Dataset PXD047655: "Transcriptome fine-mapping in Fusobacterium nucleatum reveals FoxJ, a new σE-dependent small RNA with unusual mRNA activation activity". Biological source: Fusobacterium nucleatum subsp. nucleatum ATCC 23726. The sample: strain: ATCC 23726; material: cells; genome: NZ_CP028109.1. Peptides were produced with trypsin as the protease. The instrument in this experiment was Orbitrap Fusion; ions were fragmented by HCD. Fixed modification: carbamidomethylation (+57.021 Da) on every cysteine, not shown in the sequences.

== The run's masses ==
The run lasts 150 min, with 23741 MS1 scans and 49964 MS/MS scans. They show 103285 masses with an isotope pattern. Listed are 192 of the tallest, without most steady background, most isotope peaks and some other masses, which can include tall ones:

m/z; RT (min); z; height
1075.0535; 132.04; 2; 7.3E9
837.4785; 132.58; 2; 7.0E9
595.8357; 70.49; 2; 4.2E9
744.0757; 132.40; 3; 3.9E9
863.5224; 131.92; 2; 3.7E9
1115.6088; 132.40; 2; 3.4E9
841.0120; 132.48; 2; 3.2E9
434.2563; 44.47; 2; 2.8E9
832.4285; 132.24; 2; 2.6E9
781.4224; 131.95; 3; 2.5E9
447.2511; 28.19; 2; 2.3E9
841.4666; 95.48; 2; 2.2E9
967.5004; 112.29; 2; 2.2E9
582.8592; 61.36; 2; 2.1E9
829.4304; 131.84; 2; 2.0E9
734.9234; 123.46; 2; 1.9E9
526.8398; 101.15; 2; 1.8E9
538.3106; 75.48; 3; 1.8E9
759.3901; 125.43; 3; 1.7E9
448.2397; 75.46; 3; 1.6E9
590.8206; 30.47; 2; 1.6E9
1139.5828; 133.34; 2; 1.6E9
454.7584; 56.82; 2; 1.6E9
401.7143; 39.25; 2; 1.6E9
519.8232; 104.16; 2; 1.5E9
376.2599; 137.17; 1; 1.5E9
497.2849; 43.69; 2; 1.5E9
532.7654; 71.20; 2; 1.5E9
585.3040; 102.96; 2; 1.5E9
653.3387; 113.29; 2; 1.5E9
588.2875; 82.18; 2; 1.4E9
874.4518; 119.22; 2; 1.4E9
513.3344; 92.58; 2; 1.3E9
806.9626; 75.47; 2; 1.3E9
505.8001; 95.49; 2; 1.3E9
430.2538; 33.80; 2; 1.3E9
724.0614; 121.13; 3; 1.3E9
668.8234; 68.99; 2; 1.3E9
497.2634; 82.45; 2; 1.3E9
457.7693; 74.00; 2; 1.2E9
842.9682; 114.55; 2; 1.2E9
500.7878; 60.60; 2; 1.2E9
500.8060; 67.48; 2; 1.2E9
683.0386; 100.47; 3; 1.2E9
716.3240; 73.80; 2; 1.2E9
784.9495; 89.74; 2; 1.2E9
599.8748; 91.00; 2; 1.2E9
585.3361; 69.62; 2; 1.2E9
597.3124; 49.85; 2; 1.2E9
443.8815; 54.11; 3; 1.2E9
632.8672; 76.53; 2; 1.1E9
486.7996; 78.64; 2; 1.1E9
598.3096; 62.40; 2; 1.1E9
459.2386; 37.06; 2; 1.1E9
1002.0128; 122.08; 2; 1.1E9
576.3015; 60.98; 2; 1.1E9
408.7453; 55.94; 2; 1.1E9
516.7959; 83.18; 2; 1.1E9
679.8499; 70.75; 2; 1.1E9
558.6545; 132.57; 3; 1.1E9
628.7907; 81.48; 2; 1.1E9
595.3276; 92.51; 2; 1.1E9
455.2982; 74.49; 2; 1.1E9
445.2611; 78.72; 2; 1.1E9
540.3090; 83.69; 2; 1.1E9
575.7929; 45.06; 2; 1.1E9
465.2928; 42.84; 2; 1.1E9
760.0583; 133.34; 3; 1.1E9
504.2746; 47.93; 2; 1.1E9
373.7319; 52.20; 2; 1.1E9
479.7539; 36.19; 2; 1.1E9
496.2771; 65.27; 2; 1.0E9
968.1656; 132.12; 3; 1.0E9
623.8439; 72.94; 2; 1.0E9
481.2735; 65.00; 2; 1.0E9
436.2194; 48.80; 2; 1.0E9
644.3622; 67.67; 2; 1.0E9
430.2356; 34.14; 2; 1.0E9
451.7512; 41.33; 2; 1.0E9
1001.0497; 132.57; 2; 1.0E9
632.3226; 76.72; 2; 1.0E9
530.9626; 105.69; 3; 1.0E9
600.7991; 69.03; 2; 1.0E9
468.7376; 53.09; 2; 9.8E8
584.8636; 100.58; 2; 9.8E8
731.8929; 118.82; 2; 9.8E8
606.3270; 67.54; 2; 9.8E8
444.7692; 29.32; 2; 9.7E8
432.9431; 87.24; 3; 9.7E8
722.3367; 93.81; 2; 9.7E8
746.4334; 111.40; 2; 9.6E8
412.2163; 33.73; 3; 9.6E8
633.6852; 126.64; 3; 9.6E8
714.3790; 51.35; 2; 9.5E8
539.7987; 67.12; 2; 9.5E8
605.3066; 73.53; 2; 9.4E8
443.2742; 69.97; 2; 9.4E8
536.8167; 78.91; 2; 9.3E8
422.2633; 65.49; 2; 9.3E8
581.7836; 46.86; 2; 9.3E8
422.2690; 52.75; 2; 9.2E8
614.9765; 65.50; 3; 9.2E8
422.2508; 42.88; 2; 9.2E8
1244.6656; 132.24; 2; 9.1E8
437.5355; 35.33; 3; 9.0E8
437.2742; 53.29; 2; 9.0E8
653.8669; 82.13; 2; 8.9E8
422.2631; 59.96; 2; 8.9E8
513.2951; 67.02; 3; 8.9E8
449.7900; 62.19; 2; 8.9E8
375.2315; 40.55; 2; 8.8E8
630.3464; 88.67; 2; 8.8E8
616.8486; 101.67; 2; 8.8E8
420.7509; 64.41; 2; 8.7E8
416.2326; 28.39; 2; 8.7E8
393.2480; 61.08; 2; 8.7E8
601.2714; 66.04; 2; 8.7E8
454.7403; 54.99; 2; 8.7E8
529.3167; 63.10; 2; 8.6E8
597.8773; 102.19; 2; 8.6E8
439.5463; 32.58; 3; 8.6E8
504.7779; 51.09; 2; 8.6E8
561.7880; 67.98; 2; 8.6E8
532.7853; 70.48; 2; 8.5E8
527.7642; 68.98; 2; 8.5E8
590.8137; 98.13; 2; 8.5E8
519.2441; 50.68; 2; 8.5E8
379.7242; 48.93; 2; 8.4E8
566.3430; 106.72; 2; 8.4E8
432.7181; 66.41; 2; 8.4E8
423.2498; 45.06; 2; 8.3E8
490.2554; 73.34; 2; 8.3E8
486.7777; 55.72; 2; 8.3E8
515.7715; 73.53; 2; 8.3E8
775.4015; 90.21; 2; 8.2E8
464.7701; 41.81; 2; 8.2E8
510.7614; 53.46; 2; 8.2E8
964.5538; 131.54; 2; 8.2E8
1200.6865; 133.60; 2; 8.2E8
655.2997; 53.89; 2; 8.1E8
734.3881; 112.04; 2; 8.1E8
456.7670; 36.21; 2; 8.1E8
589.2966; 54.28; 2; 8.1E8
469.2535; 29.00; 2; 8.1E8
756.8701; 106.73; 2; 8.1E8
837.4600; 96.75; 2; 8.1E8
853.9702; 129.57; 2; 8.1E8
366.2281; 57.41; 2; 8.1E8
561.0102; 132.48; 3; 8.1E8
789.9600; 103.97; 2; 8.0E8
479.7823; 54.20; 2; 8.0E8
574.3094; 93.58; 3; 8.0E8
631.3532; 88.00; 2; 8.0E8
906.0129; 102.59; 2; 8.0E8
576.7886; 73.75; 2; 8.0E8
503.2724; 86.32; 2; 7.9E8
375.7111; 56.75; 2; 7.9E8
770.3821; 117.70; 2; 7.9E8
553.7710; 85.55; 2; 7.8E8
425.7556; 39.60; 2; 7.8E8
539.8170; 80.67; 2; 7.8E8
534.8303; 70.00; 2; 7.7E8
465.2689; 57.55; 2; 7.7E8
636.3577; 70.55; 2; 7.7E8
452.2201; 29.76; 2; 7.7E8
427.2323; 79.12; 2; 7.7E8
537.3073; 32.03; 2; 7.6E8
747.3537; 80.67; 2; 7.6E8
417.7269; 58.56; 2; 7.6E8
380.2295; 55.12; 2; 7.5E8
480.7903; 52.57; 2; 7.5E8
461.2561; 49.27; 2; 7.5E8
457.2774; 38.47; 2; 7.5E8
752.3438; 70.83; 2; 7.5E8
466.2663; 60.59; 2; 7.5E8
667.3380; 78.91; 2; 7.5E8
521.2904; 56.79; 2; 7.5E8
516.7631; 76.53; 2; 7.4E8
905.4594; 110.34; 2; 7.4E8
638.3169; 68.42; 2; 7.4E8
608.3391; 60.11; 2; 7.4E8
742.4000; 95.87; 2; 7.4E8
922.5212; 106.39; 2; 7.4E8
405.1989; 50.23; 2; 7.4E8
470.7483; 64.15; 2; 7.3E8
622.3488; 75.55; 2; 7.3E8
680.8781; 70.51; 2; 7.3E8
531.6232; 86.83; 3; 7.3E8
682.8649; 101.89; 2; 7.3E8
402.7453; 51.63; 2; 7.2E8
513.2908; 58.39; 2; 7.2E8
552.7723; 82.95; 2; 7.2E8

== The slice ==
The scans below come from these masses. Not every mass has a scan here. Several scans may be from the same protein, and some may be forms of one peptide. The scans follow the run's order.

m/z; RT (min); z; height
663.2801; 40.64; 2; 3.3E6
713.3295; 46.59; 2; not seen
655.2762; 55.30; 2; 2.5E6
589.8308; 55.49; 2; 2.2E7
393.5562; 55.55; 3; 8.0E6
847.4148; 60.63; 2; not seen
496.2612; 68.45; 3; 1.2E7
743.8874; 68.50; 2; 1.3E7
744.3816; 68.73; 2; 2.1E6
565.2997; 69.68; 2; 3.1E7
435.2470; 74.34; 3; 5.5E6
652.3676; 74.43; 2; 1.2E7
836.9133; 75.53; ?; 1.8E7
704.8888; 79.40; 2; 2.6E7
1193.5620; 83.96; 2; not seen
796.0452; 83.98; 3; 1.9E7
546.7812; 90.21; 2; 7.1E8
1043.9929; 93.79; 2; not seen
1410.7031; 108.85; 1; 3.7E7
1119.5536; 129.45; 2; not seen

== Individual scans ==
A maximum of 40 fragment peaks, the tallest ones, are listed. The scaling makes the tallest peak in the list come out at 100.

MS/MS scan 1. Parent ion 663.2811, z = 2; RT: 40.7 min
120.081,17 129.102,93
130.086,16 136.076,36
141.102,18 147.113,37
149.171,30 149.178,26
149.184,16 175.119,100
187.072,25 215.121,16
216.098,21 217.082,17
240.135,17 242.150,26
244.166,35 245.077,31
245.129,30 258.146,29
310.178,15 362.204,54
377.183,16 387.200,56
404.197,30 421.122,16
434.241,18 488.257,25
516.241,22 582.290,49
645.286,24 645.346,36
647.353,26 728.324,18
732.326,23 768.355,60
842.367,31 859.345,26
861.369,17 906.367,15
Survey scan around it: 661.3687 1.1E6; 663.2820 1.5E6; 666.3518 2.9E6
Interpreted peaks: 175.119 y1, 387.200 y3, 516.241 y4, 645.286 y5, 906.367 y7, 728.324 y6-CH4SO, 842.367 y7-CH4SO, 120.081 imm. F
First choice: GTNFNM[Oxidation]EEPDR
Confidence: very likely
From: Organic solvent tolerance-like N-terminal domain-containing protein (HMPREF0397_0632, D5RBP7)

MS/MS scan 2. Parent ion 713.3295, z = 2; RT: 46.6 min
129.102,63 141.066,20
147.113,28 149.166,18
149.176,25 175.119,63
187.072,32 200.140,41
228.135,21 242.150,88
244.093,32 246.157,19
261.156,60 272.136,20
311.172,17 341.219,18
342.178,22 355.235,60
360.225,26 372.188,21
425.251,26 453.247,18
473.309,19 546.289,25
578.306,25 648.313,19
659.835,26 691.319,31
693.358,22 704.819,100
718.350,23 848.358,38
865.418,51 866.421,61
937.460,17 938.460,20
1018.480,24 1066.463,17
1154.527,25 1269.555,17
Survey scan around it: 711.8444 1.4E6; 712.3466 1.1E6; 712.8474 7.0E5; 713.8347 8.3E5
Interpreted peaks: 175.119 y1, 246.157 y2, 578.306 y5, 1154.527 y10, 1269.555 y11, 272.136 b2, 848.358 b7, 1066.463 b9, 704.819 p-NH3++
First choice: RDTTNMEFANAR
Confidence: near certain
From: Organic solvent tolerance-like N-terminal domain-containing protein (HMPREF0397_0632, D5RBP7)

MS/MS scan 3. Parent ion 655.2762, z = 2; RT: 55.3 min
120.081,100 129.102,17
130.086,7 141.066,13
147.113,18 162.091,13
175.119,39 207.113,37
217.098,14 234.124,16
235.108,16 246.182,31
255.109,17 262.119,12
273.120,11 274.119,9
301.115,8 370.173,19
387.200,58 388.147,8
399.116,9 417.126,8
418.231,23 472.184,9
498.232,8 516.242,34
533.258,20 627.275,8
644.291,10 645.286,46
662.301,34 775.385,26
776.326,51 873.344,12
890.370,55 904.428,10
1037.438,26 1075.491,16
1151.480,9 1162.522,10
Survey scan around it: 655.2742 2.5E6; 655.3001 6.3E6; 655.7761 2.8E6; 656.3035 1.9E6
Against scan 1, this peptide measures about 16.01 Da lighter. The peaks in common include that scan's y1, y3, y4 and y5. Moved by the same mass: that scan's y7 to 890.370.
Interpreted peaks: 175.119 y1, 387.200 y3, 516.242 y4, 645.286 y5, 776.326 y6, 890.370 y7, 1037.438 y8, 1151.480 y9, 273.120 b3, 370.173 y3-NH3, 498.232 y4-H2O, 627.275 y5-H2O, 873.344 y7-NH3, 141.066 b2-H2O, 255.109 b3-H2O, 234.124 int. NF-CO, 262.119 int. NF, 120.081 imm. F
First choice: GTNFNMEEPDR
Confidence: near certain
From: Organic solvent tolerance-like N-terminal domain-containing protein (HMPREF0397_0632, D5RBP7)
Likely co-fragmented peptide: FSGNEIEDGDVK [z=2] - 147.113 y1, 235.108 b2, 246.182 y2, 418.231 y4, 533.258 y5, 662.301 y6, 775.385 y7, 904.428 y8, 1075.491 y10, 1162.522 y11

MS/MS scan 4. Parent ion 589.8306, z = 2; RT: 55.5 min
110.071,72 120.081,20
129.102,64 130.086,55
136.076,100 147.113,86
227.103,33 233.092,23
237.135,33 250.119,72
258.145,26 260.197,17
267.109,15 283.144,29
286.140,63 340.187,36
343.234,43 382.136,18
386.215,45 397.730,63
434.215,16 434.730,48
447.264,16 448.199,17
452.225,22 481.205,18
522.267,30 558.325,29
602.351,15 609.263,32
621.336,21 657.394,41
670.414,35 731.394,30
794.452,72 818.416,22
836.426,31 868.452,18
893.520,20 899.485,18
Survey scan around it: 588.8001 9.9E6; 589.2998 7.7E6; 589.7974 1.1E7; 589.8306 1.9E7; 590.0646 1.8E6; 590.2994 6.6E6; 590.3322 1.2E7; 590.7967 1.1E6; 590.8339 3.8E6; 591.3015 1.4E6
Interpreted peaks: 147.113 y1, 343.234 y3, 558.325 y5, 657.394 y6, 794.452 y7, 397.730 y7++, 893.520 y8, 447.264 y8++, 286.140 b3, 522.267 b5, 621.336 b6, 836.426 b8, 129.102 y1-H2O, 130.086 y1-NH3, 818.416 b8-H2O, 258.145 a3, 237.135 int. VH, 452.225 int. HVNT, 110.071 imm. H
First choice: DGLVHVNTPVK
Confidence: near certain
From: Organic solvent tolerance-like N-terminal domain-containing protein (HMPREF0397_0632, D5RBP7)

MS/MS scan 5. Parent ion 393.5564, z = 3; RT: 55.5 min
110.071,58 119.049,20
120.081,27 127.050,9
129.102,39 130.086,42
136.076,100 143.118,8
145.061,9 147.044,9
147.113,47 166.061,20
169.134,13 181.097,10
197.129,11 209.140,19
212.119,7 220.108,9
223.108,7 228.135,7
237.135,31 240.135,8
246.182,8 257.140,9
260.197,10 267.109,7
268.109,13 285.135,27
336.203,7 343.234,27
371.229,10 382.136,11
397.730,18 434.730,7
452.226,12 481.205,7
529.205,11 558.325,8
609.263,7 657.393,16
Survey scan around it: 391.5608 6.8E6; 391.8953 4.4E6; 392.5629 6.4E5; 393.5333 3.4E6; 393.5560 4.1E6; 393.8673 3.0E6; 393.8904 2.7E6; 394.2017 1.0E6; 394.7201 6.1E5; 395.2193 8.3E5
The same neutral mass as scan 4, in a different charge state and at about the same time. The peaks in common include that scan's y1, y3, y5, y6 and y7++.
Interpreted peaks: 147.113 y1, 246.182 y2, 343.234 y3, 558.325 y5, 657.393 y6, 397.730 y7++, 129.102 y1-H2O, 130.086 y1-NH3, 145.061 a2, 336.203 int. VHV, 452.226 int. HVNT, 110.071 imm. H
First choice: DGLVHVNTPVK
Confidence: near certain
From: Organic solvent tolerance-like N-terminal domain-containing protein (HMPREF0397_0632, D5RBP7)

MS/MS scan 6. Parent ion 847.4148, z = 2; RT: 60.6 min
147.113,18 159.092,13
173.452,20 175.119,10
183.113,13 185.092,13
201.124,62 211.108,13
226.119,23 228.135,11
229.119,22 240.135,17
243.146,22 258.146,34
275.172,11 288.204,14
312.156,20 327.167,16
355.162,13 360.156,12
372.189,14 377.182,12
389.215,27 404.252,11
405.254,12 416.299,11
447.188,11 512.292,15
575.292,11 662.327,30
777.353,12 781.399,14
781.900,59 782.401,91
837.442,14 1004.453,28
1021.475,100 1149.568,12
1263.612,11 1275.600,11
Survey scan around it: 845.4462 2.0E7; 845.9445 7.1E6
Interpreted peaks: 147.113 y1, 275.172 y2, 389.215 y3, 575.292 y4, 662.327 y5, 777.353 y6, 1021.475 y8, 1149.568 y9, 1263.612 y10, 229.119 b2, 258.146 y2-NH3, 372.189 y3-NH3, 1004.453 y8-NH3, 211.108 b2-H2O, 312.156 b3-H2O, 201.124 a2, 243.146 int. NK, 360.156 int. PFD, 447.188 int. PFDS, 159.092 imm. W
First choice: EVTTNKPFDSWNQK
Confidence: near certain
From: Organic solvent tolerance-like N-terminal domain-containing protein (HMPREF0397_0632, D5RBP7)

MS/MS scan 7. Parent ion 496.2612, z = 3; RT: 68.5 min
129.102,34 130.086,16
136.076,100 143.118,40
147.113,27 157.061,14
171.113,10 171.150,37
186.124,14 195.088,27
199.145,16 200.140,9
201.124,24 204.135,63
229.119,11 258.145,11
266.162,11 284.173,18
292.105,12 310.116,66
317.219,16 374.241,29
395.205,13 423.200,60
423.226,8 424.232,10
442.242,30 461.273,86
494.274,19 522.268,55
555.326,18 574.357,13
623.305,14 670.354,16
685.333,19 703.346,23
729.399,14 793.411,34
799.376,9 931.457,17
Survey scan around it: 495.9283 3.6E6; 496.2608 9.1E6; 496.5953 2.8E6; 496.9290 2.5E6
Interpreted peaks: 147.113 y1, 204.135 y2, 317.219 y3, 374.241 y4, 461.273 y5, 574.357 y6, 195.088 b2, 310.116 b3, 423.200 b4, 522.268 b5, 685.333 b6, 799.376 b7, 129.102 y1-H2O, 130.086 y1-NH3, 186.124 y2-H2O, 292.105 b3-H2O, 395.205 a4, 494.274 a5, 143.118 int. GL-CO, 171.113 int. GL, 201.124 int. IS, 229.119 int. DL, 258.145 int. ISG, 136.076 imm. Y
First choice: GHDLVYNNISGLGK
Confidence: near certain
From: Organic solvent tolerance-like N-terminal domain-containing protein (HMPREF0397_0632, D5RBP7)

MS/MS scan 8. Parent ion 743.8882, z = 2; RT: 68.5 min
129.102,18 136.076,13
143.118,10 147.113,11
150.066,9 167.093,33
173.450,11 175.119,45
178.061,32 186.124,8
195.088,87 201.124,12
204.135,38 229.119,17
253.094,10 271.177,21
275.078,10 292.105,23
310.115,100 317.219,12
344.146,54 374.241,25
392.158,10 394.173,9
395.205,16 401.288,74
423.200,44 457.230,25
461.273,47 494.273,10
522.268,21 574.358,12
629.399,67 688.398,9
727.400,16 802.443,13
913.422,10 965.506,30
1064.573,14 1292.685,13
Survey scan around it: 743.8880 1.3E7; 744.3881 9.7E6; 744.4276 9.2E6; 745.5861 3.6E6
The same neutral mass as scan 7, in a different charge state and at about the same time. Recurring here: scan 7's b4, b5, y1, y2, y3, y4, y5 and y6.
Interpreted peaks: 147.113 y1, 204.135 y2, 317.219 y3, 374.241 y4, 461.273 y5, 574.358 y6, 688.398 y7, 802.443 y8, 965.506 y9, 1064.573 y10, 1292.685 y12, 195.088 b2, 310.115 b3, 423.200 b4, 522.268 b5, 913.422 b8, 129.102 y1-H2O, 186.124 y2-H2O, 292.105 b3-H2O, 167.093 a2, 395.205 a4, 494.273 a5, 201.124 int. IS, 229.119 int. DL, 253.094 int. HD, 392.158 int. YNN, 136.076 imm. Y
First choice: GHDLVYNNISGLGK
Confidence: near certain
From: Organic solvent tolerance-like N-terminal domain-containing protein (HMPREF0397_0632, D5RBP7)

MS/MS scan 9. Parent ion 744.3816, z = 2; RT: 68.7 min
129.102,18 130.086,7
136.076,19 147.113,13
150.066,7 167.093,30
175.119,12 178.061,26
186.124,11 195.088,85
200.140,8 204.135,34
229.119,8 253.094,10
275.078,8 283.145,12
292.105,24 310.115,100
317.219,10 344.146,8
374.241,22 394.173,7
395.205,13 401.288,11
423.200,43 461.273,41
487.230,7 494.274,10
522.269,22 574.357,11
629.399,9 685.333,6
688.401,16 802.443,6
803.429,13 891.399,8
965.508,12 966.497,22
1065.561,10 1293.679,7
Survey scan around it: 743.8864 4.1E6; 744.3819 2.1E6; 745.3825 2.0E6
Against scan 8, this peptide measures about 0.99 Da heavier. Recurring here: that scan's b5, y1, y2, y3, y4, y5, y6 and y7. Moved by the same mass: that scan's y8 to 803.429, y9 to 966.497, y10 to 1065.561, y12 to 1293.679.
Interpreted peaks: 147.113 y1, 204.135 y2, 317.219 y3, 374.241 y4, 461.273 y5, 574.357 y6, 688.401 y7, 803.429 y8, 966.497 y9, 1065.561 y10, 1293.679 y12, 195.088 b2, 310.115 b3, 423.200 b4, 522.269 b5, 685.333 b6, 129.102 y1-H2O, 130.086 y1-NH3, 186.124 y2-H2O, 292.105 b3-H2O, 167.093 a2, 395.205 a4, 494.274 a5, 229.119 int. DL, 253.094 int. HD, 136.076 imm. Y
First choice: GHDLVYN[Deamidated]NISGLGK
Confidence: very likely
From: Organic solvent tolerance-like N-terminal domain-containing protein (HMPREF0397_0632, D5RBP7)

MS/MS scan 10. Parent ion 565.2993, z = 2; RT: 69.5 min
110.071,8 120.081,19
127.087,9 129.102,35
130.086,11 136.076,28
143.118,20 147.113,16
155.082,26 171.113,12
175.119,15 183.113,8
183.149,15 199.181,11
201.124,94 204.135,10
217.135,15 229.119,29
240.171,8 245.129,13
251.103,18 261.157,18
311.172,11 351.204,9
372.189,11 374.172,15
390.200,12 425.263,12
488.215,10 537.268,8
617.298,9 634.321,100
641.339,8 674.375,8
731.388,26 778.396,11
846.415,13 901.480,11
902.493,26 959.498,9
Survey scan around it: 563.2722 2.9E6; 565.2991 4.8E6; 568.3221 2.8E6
Interpreted peaks: 147.113 y1, 261.157 y2, 390.200 y3, 537.268 y4, 634.321 y5, 901.480 y8, 229.119 b2, 129.102 y1-H2O, 130.086 y1-NH3, 372.189 y3-H2O, 617.298 y5-NH3, 201.124 a2, 127.087 int. GP-CO, 155.082 int. GP, 217.135 int. PF-CO, 245.129 int. PF, 374.172 int. PFE, 488.215 int. PFEN, 120.081 imm. F
First choice: VEGPIPFENK
Confidence: near certain
From: Organic solvent tolerance-like N-terminal domain-containing protein (HMPREF0397_0632, D5RBP7)

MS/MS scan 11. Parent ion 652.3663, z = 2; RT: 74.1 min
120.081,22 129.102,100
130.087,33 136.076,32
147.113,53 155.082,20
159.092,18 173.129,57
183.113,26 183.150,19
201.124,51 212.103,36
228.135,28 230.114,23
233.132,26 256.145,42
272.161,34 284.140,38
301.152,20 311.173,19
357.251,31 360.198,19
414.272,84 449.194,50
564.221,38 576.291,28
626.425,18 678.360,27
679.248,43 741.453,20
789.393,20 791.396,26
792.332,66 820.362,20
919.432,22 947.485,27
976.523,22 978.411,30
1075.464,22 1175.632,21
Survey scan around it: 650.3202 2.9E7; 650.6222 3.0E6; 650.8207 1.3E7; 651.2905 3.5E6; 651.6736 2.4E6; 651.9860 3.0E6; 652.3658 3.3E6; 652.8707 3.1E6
Interpreted peaks: 147.113 y1, 357.251 y3, 414.272 y4, 626.425 y6, 741.453 y7, 1175.632 y11, 301.152 b3, 791.396 b7, 947.485 b9, 129.102 y1-H2O, 130.087 y1-NH3, 136.076 imm. Y
First choice: KGDYVDLVGPIK
Confidence: near certain
From: Organic solvent tolerance-like N-terminal domain-containing protein (HMPREF0397_0632, D5RBP7)

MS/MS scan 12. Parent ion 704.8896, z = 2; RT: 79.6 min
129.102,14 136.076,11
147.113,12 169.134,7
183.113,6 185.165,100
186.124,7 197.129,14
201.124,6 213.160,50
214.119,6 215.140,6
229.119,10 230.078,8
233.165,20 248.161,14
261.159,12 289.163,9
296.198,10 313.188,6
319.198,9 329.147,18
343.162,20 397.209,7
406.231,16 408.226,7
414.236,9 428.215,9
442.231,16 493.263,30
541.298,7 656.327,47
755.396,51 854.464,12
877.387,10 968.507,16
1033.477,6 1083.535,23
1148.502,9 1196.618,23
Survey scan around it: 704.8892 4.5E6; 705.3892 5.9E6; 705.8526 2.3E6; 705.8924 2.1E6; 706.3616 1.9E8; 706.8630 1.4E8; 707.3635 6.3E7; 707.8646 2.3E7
Interpreted peaks: 147.113 y1, 248.161 y2, 319.198 y3, 406.231 y4, 493.263 y5, 656.327 y6, 755.396 y7, 854.464 y8, 968.507 y9, 1083.535 y10, 1196.618 y11, 213.160 b2, 129.102 y1-H2O, 185.165 a2, 186.124 int. NV-CO, 201.124 int. LD-CO, 214.119 int. NV, 229.119 int. LD, 230.078 int. DN, 313.188 int. NVV, 329.147 int. DNV, 343.162 int. LDN, 428.215 int. DNVV, 442.231 int. VLDN, 136.076 imm. Y
First choice: LVLDNVVYSSATK
Confidence: near certain
From: Organic solvent tolerance-like N-terminal domain-containing protein (HMPREF0397_0632, D5RBP7)

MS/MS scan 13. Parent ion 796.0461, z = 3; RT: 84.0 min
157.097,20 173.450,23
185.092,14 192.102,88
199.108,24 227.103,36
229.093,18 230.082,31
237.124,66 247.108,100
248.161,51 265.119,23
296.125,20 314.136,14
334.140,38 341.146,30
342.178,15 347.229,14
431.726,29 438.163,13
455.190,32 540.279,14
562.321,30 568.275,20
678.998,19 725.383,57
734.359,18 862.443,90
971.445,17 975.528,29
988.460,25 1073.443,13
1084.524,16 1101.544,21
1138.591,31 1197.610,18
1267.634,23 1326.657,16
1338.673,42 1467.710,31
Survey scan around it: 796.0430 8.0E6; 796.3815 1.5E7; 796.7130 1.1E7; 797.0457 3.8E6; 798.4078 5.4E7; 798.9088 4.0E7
Interpreted peaks: 248.161 y2, 347.229 y3, 562.321 y5, 725.383 y6, 862.443 y7, 431.726 y7++, 975.528 y8, 1138.591 y9, 1267.634 y10, 1338.673 y11, 1467.710 y12, 734.359 y12++, 678.998 y17+++, 265.119 b2, 247.108 b2-H2O, 334.140 b3-H2O, 237.124 a2, 157.097 int. SP-CO, 185.092 int. SP, 199.108 int. PE-CO, 227.103 int. PE, 229.093 int. NN, 296.125 int. SPE-H2O, 314.136 int. SPE, 341.146 int. PEN, 342.178 int. NNL, 455.190 int. PENN, 568.275 int. PENNL
First choice: YTSPENNLEAEYIHYNTVTK
Confidence: near certain
From: Organic solvent tolerance-like N-terminal domain-containing protein (HMPREF0397_0632, D5RBP7)

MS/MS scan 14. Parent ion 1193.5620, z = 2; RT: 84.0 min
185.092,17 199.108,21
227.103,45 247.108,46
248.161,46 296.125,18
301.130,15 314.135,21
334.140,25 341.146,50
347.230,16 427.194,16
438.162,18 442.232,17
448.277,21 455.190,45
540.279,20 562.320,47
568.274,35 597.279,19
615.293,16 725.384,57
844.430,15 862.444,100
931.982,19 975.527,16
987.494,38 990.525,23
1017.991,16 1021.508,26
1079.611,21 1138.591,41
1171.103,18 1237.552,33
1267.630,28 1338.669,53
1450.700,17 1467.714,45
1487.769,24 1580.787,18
Same neutral mass as scan 13, in a different charge state and at about the same time. Recurring here: scan 13's y5, y6, y7, y8, y9, y10, y11 and y12.
Interpreted peaks: 248.161 y2, 347.230 y3, 448.277 y4, 562.320 y5, 725.384 y6, 862.444 y7, 975.527 y8, 1138.591 y9, 1267.630 y10, 1338.669 y11, 1467.714 y12, 1580.787 y13, 1017.991 y17++, 844.430 y7-H2O, 247.108 b2-H2O, 334.140 b3-H2O, 185.092 int. SP, 199.108 int. PE-CO, 227.103 int. PE, 296.125 int. SPE-H2O, 301.130 int. HY, 314.135 int. SPE, 341.146 int. PEN, 455.190 int. PENN, 568.274 int. PENNL
First choice: YTSPENNLEAEYIHYNTVTK
Confidence: near certain
From: Organic solvent tolerance-like N-terminal domain-containing protein (HMPREF0397_0632, D5RBP7)

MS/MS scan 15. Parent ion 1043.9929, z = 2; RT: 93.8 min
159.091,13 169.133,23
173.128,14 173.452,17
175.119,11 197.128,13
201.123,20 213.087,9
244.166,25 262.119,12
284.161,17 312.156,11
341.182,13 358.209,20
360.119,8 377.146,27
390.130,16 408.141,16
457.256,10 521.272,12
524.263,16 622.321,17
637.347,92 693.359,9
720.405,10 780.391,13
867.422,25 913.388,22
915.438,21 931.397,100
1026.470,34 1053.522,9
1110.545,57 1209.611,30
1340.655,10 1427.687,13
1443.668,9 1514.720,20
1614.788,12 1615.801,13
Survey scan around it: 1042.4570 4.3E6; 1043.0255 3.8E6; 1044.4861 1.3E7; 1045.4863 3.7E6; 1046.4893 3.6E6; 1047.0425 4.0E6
Interpreted peaks: 244.166 y2, 358.209 y3, 521.272 y4, 622.321 y5, 693.359 y6, 780.391 y7, 867.422 y8, 1053.522 y10, 1110.545 y11, 1209.611 y12, 1340.655 y13, 1427.687 y14, 1514.720 y15, 262.119 b2, 377.146 b3, 341.182 y3-NH3, 360.119 b3-NH3, 284.161 int. PVS, 312.156 int. DPV
First choice: FNDPVSSMVGSVSSATYNPK
Confidence: near certain
From: Organic solvent tolerance-like N-terminal domain-containing protein (HMPREF0397_0632, D5RBP7)

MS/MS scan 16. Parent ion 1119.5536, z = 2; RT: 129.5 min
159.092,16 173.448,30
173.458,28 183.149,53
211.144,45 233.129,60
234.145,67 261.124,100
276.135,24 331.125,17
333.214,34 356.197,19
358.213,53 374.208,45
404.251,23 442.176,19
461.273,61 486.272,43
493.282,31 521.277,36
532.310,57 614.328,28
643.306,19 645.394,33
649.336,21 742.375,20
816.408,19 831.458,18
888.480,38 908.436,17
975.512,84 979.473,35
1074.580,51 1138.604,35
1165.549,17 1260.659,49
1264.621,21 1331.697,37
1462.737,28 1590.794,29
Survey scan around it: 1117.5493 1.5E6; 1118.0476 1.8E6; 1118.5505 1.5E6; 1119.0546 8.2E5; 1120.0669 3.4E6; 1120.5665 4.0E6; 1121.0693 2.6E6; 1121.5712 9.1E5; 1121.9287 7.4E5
Interpreted peaks: 234.145 y2, 816.408 b9
First choice: GEGLTGTSISYNLGTKDFYSK
Confidence: toss-up
From: Organic solvent tolerance-like N-terminal domain-containing protein (HMPREF0397_0632, D5RBP7), if the peptide is right
Likely co-fragmented peptide: YPIFQGAMAWVSGGELAGAVSK [z=2] - 261.124 b2, 333.214 y3, 374.208 b3, 404.251 y4, 461.273 y5, 521.277 b4, 532.310 y6, 645.394 y7, 649.336 b5, 831.458 y9, 888.480 y10, 908.436 b8, 975.512 y11, 979.473 b9, 1074.580 y12, 1165.549 b10, 1260.659 y13, 1264.621 b11, 1331.697 y14, 1462.737 y15, 1590.794 y17

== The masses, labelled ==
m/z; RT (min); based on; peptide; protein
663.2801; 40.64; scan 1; GTNFNM[Oxidation]EEPDR; Organic solvent tolerance-like N-terminal domain-containing protein (D5RBP7)
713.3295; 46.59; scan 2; RDTTNMEFANAR; Organic solvent tolerance-like N-terminal domain-containing protein (D5RBP7)
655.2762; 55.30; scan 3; GTNFNMEEPDR; Organic solvent tolerance-like N-terminal domain-containing protein (D5RBP7)
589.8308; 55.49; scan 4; DGLVHVNTPVK; Organic solvent tolerance-like N-terminal domain-containing protein (D5RBP7)
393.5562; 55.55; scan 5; DGLVHVNTPVK; Organic solvent tolerance-like N-terminal domain-containing protein (D5RBP7)
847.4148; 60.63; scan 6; EVTTNKPFDSWNQK; Organic solvent tolerance-like N-terminal domain-containing protein (D5RBP7)
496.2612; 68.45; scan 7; GHDLVYNNISGLGK; Organic solvent tolerance-like N-terminal domain-containing protein (D5RBP7)
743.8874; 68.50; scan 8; GHDLVYNNISGLGK; Organic solvent tolerance-like N-terminal domain-containing protein (D5RBP7)
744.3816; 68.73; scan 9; GHDLVYN[Deamidated]NISGLGK; Organic solvent tolerance-like N-terminal domain-containing protein (D5RBP7)
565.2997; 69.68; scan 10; VEGPIPFENK; Organic solvent tolerance-like N-terminal domain-containing protein (D5RBP7)
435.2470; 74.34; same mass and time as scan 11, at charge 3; KGDYVDLVGPIK; Organic solvent tolerance-like N-terminal domain-containing protein (D5RBP7)
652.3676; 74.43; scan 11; KGDYVDLVGPIK; Organic solvent tolerance-like N-terminal domain-containing protein (D5RBP7)
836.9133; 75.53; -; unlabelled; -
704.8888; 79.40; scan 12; LVLDNVVYSSATK; Organic solvent tolerance-like N-terminal domain-containing protein (D5RBP7)
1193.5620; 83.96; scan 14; YTSPENNLEAEYIHYNTVTK; Organic solvent tolerance-like N-terminal domain-containing protein (D5RBP7)
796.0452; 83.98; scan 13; YTSPENNLEAEYIHYNTVTK; Organic solvent tolerance-like N-terminal domain-containing protein (D5RBP7)
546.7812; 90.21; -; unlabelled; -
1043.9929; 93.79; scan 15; FNDPVSSMVGSVSSATYNPK; Organic solvent tolerance-like N-terminal domain-containing protein (D5RBP7)
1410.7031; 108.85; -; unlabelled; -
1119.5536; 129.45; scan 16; GEGLTGTSISYNLGTKDFYSK (uncertain); Organic solvent tolerance-like N-terminal domain-containing protein (D5RBP7), if the peptide is right

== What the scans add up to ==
- Scans 1, 2, 3, 4, 5, 6, 7, 8, 9, 10, 11, 12, 13, 14 and 15: 10 peptides of Organic solvent tolerance-like N-terminal domain-containing protein (HMPREF0397_0632, D5RBP7). These scans cover residues 340-352, 363-396, 491-514, 529-540, 543-554, 559-589 and 595-605 of its 901 residues. Scan 16 may belong here too.